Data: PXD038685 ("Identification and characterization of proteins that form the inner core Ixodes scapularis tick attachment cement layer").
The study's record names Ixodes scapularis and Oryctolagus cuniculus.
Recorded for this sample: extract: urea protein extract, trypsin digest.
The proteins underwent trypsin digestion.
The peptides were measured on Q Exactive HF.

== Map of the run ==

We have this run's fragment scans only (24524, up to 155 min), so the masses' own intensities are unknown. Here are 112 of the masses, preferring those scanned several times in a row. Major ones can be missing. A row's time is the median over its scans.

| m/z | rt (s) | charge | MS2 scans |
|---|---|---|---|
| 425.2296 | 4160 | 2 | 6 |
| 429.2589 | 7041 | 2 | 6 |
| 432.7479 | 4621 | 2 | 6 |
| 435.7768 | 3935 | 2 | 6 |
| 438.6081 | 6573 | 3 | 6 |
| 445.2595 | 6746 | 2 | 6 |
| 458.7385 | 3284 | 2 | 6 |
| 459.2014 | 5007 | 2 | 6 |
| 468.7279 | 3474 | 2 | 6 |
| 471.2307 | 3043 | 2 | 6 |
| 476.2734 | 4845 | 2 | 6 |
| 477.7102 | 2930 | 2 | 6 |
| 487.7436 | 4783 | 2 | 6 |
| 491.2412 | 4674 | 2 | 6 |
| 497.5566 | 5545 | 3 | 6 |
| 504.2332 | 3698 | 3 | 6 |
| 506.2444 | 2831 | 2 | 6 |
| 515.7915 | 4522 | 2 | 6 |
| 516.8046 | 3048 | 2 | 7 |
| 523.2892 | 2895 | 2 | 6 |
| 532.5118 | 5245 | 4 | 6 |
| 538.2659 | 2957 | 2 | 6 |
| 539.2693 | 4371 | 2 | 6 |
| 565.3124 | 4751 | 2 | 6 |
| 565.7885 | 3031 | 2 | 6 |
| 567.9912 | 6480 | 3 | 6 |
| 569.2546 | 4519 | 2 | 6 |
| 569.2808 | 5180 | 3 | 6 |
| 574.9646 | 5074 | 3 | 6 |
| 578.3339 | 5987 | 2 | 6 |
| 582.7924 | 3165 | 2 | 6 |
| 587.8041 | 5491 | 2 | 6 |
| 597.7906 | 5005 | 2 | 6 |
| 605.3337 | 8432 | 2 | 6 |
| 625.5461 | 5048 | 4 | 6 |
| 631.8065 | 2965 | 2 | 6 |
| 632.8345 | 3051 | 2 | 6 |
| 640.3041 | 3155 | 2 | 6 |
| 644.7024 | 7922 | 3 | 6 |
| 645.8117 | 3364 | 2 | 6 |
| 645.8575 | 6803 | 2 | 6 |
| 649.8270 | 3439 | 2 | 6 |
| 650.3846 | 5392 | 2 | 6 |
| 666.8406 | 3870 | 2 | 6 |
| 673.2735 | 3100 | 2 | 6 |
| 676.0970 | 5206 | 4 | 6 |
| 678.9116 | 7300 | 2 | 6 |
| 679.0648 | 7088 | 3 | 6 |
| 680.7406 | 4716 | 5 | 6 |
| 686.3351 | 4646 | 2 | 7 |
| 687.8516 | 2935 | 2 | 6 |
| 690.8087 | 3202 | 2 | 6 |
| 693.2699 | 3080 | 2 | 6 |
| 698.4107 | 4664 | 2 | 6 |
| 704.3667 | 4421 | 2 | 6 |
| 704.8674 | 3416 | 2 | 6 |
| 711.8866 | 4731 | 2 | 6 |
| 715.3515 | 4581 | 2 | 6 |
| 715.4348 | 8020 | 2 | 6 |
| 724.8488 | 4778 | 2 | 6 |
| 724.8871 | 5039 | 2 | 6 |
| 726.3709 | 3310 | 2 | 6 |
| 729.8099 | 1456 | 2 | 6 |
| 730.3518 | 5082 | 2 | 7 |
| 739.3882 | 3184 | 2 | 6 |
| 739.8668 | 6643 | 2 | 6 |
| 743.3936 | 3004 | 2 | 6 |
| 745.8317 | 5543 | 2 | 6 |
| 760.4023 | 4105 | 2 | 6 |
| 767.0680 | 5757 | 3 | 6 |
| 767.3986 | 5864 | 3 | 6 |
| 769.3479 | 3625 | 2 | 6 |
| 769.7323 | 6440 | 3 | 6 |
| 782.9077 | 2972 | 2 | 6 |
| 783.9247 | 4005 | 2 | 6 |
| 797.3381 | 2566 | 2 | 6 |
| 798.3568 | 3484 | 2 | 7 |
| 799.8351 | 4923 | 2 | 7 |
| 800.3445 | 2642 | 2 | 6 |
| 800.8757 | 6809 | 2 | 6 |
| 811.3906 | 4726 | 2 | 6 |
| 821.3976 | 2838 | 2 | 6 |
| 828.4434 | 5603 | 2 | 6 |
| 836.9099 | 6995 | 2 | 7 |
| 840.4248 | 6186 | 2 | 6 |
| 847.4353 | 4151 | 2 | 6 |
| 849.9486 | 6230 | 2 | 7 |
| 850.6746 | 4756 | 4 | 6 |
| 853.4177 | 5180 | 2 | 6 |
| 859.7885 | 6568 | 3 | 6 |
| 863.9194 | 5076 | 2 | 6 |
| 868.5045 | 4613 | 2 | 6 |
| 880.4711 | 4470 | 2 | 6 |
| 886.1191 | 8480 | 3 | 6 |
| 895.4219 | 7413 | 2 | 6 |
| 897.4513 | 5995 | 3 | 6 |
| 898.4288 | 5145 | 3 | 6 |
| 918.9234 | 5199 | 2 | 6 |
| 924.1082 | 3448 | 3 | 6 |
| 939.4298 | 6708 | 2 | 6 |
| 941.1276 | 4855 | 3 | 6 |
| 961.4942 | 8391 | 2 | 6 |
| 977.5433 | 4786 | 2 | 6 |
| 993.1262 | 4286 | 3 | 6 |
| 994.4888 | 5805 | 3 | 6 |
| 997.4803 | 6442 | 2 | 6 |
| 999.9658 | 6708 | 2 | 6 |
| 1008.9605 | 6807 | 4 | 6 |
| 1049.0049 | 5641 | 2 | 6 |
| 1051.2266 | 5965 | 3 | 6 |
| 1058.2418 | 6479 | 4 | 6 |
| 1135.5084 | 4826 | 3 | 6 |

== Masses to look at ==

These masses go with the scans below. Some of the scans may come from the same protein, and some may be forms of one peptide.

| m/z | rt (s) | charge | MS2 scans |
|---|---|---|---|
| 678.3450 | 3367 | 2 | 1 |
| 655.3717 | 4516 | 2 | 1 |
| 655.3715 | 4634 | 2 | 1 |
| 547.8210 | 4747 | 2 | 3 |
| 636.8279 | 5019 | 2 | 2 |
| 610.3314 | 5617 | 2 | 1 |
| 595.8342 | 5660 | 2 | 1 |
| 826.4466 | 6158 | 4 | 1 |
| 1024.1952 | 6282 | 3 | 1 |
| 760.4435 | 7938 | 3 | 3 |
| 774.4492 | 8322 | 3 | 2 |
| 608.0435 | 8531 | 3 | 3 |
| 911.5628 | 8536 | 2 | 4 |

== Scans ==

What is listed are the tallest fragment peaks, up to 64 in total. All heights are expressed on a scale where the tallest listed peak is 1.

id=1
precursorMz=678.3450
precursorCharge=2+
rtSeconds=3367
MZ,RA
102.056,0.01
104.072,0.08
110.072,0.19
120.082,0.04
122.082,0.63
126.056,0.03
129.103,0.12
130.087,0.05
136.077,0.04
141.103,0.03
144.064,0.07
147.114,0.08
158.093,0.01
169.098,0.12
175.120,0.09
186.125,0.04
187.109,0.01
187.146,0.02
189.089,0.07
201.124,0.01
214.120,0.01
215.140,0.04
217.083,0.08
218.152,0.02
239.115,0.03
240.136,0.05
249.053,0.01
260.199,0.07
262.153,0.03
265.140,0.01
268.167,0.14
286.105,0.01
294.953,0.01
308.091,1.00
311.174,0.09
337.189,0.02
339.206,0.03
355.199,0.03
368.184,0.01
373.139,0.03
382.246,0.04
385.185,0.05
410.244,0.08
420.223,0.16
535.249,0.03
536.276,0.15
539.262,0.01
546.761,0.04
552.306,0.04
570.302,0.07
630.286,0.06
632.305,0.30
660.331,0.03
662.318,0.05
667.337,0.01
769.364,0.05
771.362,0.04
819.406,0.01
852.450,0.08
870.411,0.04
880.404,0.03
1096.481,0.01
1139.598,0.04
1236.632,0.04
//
Ions assigned:
102.056 → imm. E
129.103 → y1-H2O
130.087 → y1-NH3
136.077 → imm. Y
147.114 → y1
189.089 → a2
217.083 → b2
260.199 → y2
286.105 → b3-H2O
373.139 → b4-H2O
552.306 → y4
570.302 → y10++
667.337 → y5
852.450 → y7
1096.481 → b10
1139.598 → y10
Sequence: SESSLGKDYELK [good]
Source protein: Putative trypsin-like serine protease (A0A4D5RKP9)

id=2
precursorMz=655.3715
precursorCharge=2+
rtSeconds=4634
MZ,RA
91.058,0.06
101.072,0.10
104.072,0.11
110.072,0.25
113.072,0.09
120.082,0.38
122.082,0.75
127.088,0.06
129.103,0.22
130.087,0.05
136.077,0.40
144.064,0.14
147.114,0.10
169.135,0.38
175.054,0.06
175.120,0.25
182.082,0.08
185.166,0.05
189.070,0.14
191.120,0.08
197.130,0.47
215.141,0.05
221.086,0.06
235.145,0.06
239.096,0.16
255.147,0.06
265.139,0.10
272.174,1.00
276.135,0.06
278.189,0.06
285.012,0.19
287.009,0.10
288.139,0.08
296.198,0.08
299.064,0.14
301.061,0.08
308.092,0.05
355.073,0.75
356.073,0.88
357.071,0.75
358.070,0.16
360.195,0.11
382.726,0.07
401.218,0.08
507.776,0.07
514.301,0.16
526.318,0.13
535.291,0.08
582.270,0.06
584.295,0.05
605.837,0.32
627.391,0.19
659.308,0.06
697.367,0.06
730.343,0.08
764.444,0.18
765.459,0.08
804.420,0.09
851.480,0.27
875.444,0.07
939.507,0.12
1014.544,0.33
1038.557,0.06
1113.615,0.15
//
Ions assigned:
110.072 → imm. H
120.082 → imm. F
129.103 → y1-H2O
130.087 → y1-NH3
147.114 → y1
169.135 → a2
197.130 → b2
278.189 → b3-H2O
296.198 → b3
507.776 → y9++
514.301 → b5
627.391 → b6
1014.544 → y9
1113.615 → y10
Sequence: PVVFALSNPTHK [fair]
Source protein: Malic enzyme (A0A4D5RLH1), if the peptide is right

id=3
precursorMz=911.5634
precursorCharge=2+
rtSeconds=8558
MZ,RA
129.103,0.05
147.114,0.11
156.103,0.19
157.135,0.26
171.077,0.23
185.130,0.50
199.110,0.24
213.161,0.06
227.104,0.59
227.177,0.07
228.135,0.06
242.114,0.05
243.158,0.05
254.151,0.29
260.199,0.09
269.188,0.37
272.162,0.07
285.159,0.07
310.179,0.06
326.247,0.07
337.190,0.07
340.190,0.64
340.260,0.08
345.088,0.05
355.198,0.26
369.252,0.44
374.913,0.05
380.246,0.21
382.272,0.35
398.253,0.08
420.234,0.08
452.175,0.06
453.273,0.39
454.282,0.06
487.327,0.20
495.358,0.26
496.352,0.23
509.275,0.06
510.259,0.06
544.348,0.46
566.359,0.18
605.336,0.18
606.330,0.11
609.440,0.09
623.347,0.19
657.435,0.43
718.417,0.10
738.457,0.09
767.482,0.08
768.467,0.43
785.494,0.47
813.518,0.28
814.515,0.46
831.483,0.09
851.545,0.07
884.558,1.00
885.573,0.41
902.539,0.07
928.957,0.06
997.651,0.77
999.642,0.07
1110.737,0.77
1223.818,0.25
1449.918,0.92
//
Ions assigned:
129.103 → y1-H2O
147.114 → y1
157.135 → a2
185.130 → b2
199.110 → internal-TP
213.161 → internal-LV
227.104 → internal-PE
227.177 → internal-IL
228.135 → internal-VQ
254.151 → b3-H2O
260.199 → y2
272.162 → b3
285.159 → internal-LGN
326.247 → internal-LLV
340.190 → internal-PEI
340.260 → internal-ILL
355.198 → b4-H2O
453.273 → internal-PEIL
487.327 → y4
544.348 → y5
566.359 → internal-PEILL
657.435 → y6
768.467 → y7-NH3
785.494 → y7
884.558 → y8
997.651 → y9
1110.737 → y10
1223.818 → y11
1449.918 → y13
Sequence: IASTPEILLVQLGNLLK [firm]
Source protein: Putative trypsin-like serine protease (A0A4D5RKP9)

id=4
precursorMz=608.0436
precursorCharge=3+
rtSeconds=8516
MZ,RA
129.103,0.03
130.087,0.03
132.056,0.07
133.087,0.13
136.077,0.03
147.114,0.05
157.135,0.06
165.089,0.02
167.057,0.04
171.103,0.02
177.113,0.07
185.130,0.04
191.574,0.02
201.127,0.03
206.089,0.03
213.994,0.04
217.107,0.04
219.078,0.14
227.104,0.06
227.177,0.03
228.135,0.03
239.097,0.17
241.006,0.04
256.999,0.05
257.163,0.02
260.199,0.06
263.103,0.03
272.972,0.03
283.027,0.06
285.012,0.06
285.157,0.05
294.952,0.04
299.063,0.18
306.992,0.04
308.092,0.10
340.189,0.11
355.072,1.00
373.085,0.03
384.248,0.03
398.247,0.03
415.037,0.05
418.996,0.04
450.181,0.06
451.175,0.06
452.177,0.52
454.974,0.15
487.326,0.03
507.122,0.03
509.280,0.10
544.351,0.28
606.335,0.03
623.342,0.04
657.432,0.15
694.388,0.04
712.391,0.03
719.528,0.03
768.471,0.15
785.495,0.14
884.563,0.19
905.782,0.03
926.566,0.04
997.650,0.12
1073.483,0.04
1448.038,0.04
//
Same neutral mass as scan 3, in a different charge state. Shared peaks include scan 3's y1, y2, y4, y5, y6, y7, y8 and y9.
Ions assigned:
129.103 → y1-H2O
130.087 → y1-NH3
147.114 → y1
157.135 → a2
185.130 → b2
260.199 → y2
285.157 → internal-LGN
340.189 → internal-PEI
487.326 → y4
544.351 → y5
657.432 → y6
694.388 → b7-H2O
712.391 → b7
768.471 → y7-NH3
785.495 → y7
884.563 → y8
997.650 → y9
Sequence: IASTPEILLVQLGNLLK [firm]
Source protein: Putative trypsin-like serine protease (A0A4D5RKP9)

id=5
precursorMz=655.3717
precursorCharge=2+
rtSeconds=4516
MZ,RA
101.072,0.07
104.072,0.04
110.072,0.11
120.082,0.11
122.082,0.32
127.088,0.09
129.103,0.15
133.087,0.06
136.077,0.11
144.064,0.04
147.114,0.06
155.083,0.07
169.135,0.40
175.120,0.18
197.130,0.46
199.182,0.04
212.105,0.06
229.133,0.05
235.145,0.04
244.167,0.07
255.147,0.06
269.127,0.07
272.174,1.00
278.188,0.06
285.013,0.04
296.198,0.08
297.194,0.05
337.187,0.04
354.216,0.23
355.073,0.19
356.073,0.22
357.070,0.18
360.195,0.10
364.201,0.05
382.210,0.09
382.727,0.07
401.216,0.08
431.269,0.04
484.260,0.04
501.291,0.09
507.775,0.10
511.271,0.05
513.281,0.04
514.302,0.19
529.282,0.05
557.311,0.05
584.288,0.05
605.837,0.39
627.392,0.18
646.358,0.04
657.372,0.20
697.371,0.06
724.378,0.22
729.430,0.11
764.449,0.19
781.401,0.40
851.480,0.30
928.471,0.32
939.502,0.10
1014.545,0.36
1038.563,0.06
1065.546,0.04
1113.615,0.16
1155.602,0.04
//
Ions assigned:
110.072 → imm. H
120.082 → imm. F
129.103 → y1-H2O
147.114 → y1
169.135 → a2
197.130 → b2
278.188 → b3-H2O
296.198 → b3
431.269 → internal-VFAL
507.775 → y9++
514.302 → b5
557.311 → y10++
627.392 → b6
1014.545 → y9
1113.615 → y10
Sequence: PVVFALSNPTHK [tentative]
Source protein: Malic enzyme (A0A4D5RLH1), if the peptide is right

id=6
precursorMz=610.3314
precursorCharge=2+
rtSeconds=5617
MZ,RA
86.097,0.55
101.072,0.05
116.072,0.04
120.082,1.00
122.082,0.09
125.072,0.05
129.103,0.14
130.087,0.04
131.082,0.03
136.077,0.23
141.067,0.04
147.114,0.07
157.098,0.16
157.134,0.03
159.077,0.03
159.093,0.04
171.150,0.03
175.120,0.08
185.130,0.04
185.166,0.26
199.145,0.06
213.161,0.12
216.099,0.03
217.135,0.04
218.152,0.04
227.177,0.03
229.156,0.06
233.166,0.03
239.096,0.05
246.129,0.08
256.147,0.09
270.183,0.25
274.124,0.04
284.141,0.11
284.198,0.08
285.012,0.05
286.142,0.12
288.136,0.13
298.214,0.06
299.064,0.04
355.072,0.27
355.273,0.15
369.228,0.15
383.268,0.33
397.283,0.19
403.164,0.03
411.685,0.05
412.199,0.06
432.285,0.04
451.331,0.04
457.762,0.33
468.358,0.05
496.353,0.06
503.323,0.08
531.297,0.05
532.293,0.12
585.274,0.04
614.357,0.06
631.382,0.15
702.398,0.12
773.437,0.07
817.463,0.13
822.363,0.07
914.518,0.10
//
Ions assigned:
86.097 → imm. L/I
101.072 → imm. Q
120.082 → imm. F
129.103 → y1-H2O
130.087 → y1-NH3
131.082 → a2
141.067 → b2-H2O
147.114 → y1
159.077 → b2
159.093 → imm. W
218.152 → y2
288.136 → b3-H2O
412.199 → internal-PWQ
432.285 → y4
457.762 → y8++
503.323 → y5
531.297 → y9++
614.357 → y6-NH3
631.382 → y6
817.463 → y7
914.518 → y8
Sequence: GTFPWQATLAK [firm]
Source protein: Putative trypsin-like serine protease (A0A4D5RKP9)
Probable co-eluting peptide: C[+57.0215]LESIQTNLAGLYPPR (3+, m/z 611.32): y1 175.120, b2 274.124, y3 369.228, b3 403.164, y4 532.293, y6 702.398, y7 773.437

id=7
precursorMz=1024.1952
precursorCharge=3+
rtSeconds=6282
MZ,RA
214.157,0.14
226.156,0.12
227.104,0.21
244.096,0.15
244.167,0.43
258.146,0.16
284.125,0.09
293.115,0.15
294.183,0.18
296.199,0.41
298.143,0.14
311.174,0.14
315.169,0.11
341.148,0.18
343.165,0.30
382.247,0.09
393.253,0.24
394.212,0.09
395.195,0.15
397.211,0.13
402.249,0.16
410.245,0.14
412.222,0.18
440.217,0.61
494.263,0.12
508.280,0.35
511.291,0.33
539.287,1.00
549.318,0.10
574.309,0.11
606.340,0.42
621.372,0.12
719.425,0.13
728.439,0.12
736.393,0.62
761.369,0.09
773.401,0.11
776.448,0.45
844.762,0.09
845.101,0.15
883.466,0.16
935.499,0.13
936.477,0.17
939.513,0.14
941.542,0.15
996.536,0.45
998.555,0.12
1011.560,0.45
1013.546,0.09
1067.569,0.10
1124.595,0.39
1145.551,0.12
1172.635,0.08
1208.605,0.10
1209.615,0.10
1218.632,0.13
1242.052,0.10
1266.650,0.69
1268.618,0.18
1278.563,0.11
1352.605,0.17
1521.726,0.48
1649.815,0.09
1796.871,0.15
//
Ions assigned:
226.156 → y2-H2O
244.096 → b3
244.167 → y2
284.125 → internal-GEP
294.183 → internal-VPP
296.199 → internal-PVV
341.148 → b4
393.253 → internal-PVVP
412.222 → a5
440.217 → b5
508.280 → internal-PPVVD
511.291 → a6
539.287 → b6
574.309 → y5
761.369 → y13++
773.401 → y7
936.477 → y8
1209.615 → y21-NH3++
1266.650 → y22++
1521.726 → y13
1649.815 → y14
1796.871 → y15
Sequence: GGEPVVPPVVDLDFKPSSWQYAQC[+57.0215]GIPK [good]
Source protein: Putative trypsin-like serine protease (A0A4D5RKP9)

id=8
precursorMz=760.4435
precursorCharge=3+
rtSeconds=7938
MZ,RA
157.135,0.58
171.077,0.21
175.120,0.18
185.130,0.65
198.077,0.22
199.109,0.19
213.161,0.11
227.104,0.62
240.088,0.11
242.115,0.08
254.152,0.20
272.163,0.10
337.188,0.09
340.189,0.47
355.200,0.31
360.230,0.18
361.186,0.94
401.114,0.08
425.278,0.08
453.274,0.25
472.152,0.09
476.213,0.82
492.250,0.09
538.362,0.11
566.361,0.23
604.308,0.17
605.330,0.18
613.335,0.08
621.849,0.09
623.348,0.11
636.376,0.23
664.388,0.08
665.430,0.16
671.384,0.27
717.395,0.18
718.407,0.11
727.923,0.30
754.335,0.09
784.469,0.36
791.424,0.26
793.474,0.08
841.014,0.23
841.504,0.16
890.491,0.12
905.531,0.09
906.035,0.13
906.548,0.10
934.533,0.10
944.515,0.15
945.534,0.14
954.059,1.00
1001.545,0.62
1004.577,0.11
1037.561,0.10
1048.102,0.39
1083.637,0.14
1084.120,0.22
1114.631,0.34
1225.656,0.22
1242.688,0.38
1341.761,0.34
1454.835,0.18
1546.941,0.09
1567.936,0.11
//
Against scan 3, this peptide measures about 457.20 Da heavier. The peaks in common include scan 3's b2 and b3. Moved by the same mass: that scan's y1 to 604.308 (y5 here), y2 to 717.395 (y6 here), y4 to 944.515 (y8 here), y5 to 1001.545 (y9 here), y6 to 1114.631 (y10 here).
Ions assigned:
157.135 → a2
175.120 → y1
185.130 → b2
199.109 → internal-TP
213.161 → internal-LV
227.104 → internal-PE
254.152 → b3-H2O
272.163 → b3
340.189 → internal-PEI
355.200 → b4-H2O
361.186 → y3
453.274 → internal-PEIL
476.213 → y4
566.361 → internal-PEILL
604.308 → y5
613.335 → y11-NH3++
621.849 → y11++
665.430 → internal-PEILLV
671.384 → y12++
717.395 → y6
727.923 → y13++
784.469 → y14++
841.014 → y15++
905.531 → y16++
906.035 → y16++ iso1
944.515 → y8
954.059 → y17++
1001.545 → y9
1004.577 → y18++
1048.102 → y19++
1114.631 → y10
1225.656 → y11-NH3
1242.688 → y11
1341.761 → y12
1454.835 → y13
1567.936 → y14
Sequence: IASTPEILLVQLGNLLKN[+0.9840]GER [firm]
Source protein: Putative trypsin-like serine protease (A0A4D5RKP9)

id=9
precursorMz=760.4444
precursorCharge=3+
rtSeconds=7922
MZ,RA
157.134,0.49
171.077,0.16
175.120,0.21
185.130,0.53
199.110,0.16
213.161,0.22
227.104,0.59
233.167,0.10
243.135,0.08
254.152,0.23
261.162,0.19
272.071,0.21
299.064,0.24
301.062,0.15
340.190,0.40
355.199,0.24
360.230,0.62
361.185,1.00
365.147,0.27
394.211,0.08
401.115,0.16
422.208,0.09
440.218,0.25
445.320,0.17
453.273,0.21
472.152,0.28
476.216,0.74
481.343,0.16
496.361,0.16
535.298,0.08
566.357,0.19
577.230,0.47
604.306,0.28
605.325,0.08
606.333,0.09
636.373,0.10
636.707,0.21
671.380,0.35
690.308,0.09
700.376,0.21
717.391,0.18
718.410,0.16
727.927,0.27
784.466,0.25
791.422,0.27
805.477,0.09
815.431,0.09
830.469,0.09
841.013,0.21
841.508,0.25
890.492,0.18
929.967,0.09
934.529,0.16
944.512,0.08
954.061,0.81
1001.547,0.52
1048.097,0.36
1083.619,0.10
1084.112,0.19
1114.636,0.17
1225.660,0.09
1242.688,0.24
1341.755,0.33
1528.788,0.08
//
The same precursor as scan 8 and at about the same time. Recurring here: scan 8's y11, y12, y12++, y13++, y14++, y15++, y17++ and y19++.
Ions assigned:
157.134 → a2
175.120 → y1
185.130 → b2
199.110 → internal-TP
213.161 → internal-LV
227.104 → internal-PE
243.135 → internal-EI
254.152 → b3-H2O
340.190 → internal-PEI
355.199 → b4-H2O
361.185 → y3
453.273 → internal-PEIL
476.216 → y4
566.357 → internal-PEILL
604.306 → y5
671.380 → y12++
700.376 → y6-NH3
717.391 → y6
727.927 → y13++
784.466 → y14++
830.469 → y7
841.013 → y15++
841.508 → y15++ iso1
944.512 → y8
954.061 → y17++
1001.547 → y9
1048.097 → y19++
1083.619 → y20++
1084.112 → y20++ iso1
1114.636 → y10
1225.660 → y11-NH3
1242.688 → y11
1341.755 → y12
Sequence: IASTPEILLVQLGNLLKN[+0.9840]GER [firm]
Source protein: Putative trypsin-like serine protease (A0A4D5RKP9)

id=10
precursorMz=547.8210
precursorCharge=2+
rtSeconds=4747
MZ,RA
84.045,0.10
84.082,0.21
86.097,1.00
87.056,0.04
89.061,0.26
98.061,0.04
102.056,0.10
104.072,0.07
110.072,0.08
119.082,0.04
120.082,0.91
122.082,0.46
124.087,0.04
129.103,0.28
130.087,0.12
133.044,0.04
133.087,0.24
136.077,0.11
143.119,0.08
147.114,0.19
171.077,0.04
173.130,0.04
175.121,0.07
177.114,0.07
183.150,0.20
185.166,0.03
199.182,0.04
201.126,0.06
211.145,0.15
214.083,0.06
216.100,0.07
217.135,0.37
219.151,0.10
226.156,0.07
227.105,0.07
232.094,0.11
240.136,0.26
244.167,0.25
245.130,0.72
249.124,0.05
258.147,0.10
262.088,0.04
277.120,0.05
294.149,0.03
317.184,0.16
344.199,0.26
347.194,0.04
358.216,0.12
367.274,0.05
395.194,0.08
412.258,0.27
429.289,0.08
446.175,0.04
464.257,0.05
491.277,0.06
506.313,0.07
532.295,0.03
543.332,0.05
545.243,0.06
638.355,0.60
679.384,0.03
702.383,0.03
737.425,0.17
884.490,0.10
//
Ions assigned:
84.045 → imm. E-H2O
84.082 → imm. K-NH3
86.097 → imm. L/I
102.056 → imm. E
120.082 → imm. F
129.103 → y1-H2O
130.087 → y1-NH3
147.114 → y1
183.150 → a2
211.145 → b2
217.135 → internal-PF-CO
226.156 → y2-H2O
227.105 → internal-PE
244.167 → y2
245.130 → internal-PF
344.199 → internal-PFV
358.216 → b3
395.194 → internal-PEPA
412.258 → y4
491.277 → y9++
638.355 → y6
737.425 → y7
884.490 → y8
Sequence: IPFVPEPAPK [firm]
Source protein: Putative trypsin-like serine protease (A0A4D5RKP9)

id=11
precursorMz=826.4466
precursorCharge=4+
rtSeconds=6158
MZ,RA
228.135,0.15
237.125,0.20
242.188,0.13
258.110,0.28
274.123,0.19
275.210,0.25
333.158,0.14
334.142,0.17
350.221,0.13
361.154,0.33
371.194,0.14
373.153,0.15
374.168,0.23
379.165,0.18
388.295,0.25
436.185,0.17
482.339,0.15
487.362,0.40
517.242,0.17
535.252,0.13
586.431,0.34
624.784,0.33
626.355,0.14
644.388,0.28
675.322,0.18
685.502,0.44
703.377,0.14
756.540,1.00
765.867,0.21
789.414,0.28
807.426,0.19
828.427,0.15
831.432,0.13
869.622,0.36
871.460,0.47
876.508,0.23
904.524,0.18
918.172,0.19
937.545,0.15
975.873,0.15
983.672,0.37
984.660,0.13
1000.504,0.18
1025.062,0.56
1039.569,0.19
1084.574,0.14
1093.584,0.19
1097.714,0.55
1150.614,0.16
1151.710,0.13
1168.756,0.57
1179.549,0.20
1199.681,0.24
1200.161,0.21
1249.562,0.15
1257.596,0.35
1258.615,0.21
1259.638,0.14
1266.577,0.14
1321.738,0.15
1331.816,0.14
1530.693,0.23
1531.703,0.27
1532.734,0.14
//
Ions assigned:
228.135 → internal-VQ
242.188 → internal-LK
258.110 → internal-QE
275.210 → y2
350.221 → internal-VLH
361.154 → b3-H2O
371.194 → internal-QEI
379.165 → b3
388.295 → y3
436.185 → b4
487.362 → y4
517.242 → b5-H2O
535.252 → b5
586.431 → y5
685.502 → y6
756.540 → y7
869.622 → y8
983.672 → y9
1025.062 → y19++
1084.574 → y20-H2O++
1093.584 → y20++
1097.714 → y10
1151.710 → y11-NH3
1168.756 → y11
1199.681 → y22++
1331.816 → y12
Sequence: NTYGVQEIVLHPSYGPDTYANNLAVVVLKK [firm]
Source protein: Putative trypsin-like serine protease (A0A4D5RKP9)

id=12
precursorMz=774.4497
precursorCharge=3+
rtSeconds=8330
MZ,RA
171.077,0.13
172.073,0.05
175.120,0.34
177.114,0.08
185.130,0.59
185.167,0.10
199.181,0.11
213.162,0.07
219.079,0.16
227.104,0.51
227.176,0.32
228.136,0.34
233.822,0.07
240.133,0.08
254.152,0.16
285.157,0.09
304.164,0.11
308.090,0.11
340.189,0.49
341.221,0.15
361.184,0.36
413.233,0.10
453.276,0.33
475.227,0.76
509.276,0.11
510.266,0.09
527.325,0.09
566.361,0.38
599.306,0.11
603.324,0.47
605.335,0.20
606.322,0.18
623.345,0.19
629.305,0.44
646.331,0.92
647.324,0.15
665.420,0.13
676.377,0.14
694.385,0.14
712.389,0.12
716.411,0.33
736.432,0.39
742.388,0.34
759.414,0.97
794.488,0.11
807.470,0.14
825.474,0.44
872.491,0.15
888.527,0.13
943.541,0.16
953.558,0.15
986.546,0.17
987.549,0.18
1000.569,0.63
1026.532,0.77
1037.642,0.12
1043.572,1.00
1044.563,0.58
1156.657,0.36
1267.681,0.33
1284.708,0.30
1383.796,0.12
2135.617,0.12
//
Against scan 9, the neutral mass is about 42.02 Da heavier. Shared peaks include that scan's b2, y1 and y3. Shifted by that mass: scan 9's y5 to 646.331, y6 to 759.414, y7 to 872.491, y8 to 986.546, y9 to 1043.572.
Ions assigned:
172.073 → internal-GN
175.120 → y1
185.130 → b2
185.167 → internal-LV-CO
199.181 → internal-IL-CO
213.162 → internal-LV
227.104 → internal-PE
227.176 → internal-IL
228.136 → internal-VQ
254.152 → b3-H2O
285.157 → internal-LGN
304.164 → y2
340.189 → internal-PEI
341.221 → internal-LVQ
361.184 → y3
453.276 → internal-PEIL
475.227 → y4
566.361 → internal-PEILL
599.306 → b6
629.305 → y5-NH3
646.331 → y5
694.385 → b7-H2O
712.389 → b7
742.388 → y6-NH3
759.414 → y6
807.470 → b8-H2O
825.474 → b8
872.491 → y7
986.546 → y8
987.549 → y8 iso1
1000.569 → b19-H2O++
1026.532 → y9-NH3
1037.642 → b10
1043.572 → y9
1156.657 → y10
1267.681 → y11-NH3
1284.708 → y11
1383.796 → y12
Sequence: IASTPEILLVQLGNLLK[+43.0058]NGER [good]
Source protein: Putative trypsin-like serine protease (A0A4D5RKP9)

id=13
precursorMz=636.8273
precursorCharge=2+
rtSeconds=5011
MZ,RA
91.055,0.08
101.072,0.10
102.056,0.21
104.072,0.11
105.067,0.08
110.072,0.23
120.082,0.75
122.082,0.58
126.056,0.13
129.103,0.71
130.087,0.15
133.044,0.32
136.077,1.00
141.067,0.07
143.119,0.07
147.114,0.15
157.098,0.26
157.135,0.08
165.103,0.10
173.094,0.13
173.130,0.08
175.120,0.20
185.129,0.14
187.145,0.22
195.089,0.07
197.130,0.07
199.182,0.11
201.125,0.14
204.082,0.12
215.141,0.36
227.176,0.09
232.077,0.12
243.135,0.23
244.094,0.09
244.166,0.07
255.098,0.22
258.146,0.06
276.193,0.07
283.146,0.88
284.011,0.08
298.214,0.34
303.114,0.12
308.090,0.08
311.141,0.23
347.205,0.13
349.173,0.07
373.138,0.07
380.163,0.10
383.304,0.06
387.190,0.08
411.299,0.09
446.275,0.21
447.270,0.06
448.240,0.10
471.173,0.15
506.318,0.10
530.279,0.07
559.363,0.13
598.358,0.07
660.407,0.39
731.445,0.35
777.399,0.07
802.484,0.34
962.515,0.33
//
Ions assigned:
120.082 → imm. F
133.044 → imm. C(cam)
136.077 → imm. Y
173.094 → internal-AT
173.130 → internal-VT-CO
175.120 → y1
187.145 → internal-TL-CO
197.130 → internal-TL-H2O
201.125 → internal-VT
204.082 → internal-C[+57.0215]A-CO
215.141 → internal-TL
232.077 → internal-C[+57.0215]A
283.146 → a2
303.114 → internal-C[+57.0215]AA
311.141 → b2
347.205 → y3
446.275 → y4
471.173 → b3
559.363 → y5
660.407 → y6
731.445 → y7
802.484 → y8
962.515 → y9
Sequence: YFC[+57.0215]AATLVTAR [firm]
Source protein: Putative trypsin-like serine protease (A0A4D5RKP9)

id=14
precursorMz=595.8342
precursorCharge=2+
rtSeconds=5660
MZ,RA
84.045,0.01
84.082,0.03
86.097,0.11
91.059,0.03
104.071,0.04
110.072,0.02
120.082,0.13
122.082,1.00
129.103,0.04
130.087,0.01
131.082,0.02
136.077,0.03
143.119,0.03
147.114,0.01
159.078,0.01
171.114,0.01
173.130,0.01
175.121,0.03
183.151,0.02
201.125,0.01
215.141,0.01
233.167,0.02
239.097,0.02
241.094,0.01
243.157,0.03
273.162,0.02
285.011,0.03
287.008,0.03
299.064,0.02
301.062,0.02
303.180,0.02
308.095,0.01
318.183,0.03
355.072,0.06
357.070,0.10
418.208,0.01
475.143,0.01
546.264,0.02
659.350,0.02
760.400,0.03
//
Ions assigned:
84.045 → imm. Q-NH3
86.097 → imm. L/I
120.082 → imm. F
143.119 → a2
171.114 → b2
175.121 → y1
303.180 → y3
318.183 → b3
418.208 → y4
546.264 → y5
659.350 → y6
760.400 → y7
Sequence: GLFLTIQDAGR [firm]
Source protein: Malic enzyme (A0A4D5RLH1)

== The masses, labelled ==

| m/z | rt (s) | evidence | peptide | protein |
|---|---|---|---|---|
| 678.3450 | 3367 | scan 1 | SESSLGKDYELK | Putative trypsin-like serine protease (A0A4D5RKP9) |
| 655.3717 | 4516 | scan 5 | PVVFALSNPTHK (uncertain) | Malic enzyme (A0A4D5RLH1), if the peptide is right |
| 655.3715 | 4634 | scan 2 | PVVFALSNPTHK (uncertain) | Malic enzyme (A0A4D5RLH1), if the peptide is right |
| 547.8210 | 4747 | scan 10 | IPFVPEPAPK | Putative trypsin-like serine protease (A0A4D5RKP9) |
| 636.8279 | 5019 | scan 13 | YFC[+57.0215]AATLVTAR | Putative trypsin-like serine protease (A0A4D5RKP9) |
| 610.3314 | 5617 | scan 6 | GTFPWQATLAK | Putative trypsin-like serine protease (A0A4D5RKP9) |
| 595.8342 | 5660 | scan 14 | GLFLTIQDAGR | Malic enzyme (A0A4D5RLH1) |
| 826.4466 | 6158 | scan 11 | NTYGVQEIVLHPSYGPDTYANNLAVVVLKK | Putative trypsin-like serine protease (A0A4D5RKP9) |
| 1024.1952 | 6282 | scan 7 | GGEPVVPPVVDLDFKPSSWQYAQC[+57.0215]GIPK | Putative trypsin-like serine protease (A0A4D5RKP9) |
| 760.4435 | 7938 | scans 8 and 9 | IASTPEILLVQLGNLLKN[+0.9840]GER | Putative trypsin-like serine protease (A0A4D5RKP9) |
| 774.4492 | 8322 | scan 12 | IASTPEILLVQLGNLLK[+43.0058]NGER | Putative trypsin-like serine protease (A0A4D5RKP9) |
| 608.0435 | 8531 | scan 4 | IASTPEILLVQLGNLLK | Putative trypsin-like serine protease (A0A4D5RKP9) |
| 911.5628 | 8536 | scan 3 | IASTPEILLVQLGNLLK | Putative trypsin-like serine protease (A0A4D5RKP9) |

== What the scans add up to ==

- Scans 1, 3, 4, 6, 7, 8, 9, 10, 11, 12 and 13: 8 peptides of Putative trypsin-like serine protease (A0A4D5RKP9). These scans cover residues 179-188, 333-360, 367-377, 385-395, 407-457 and 520-531 of its 606 residues.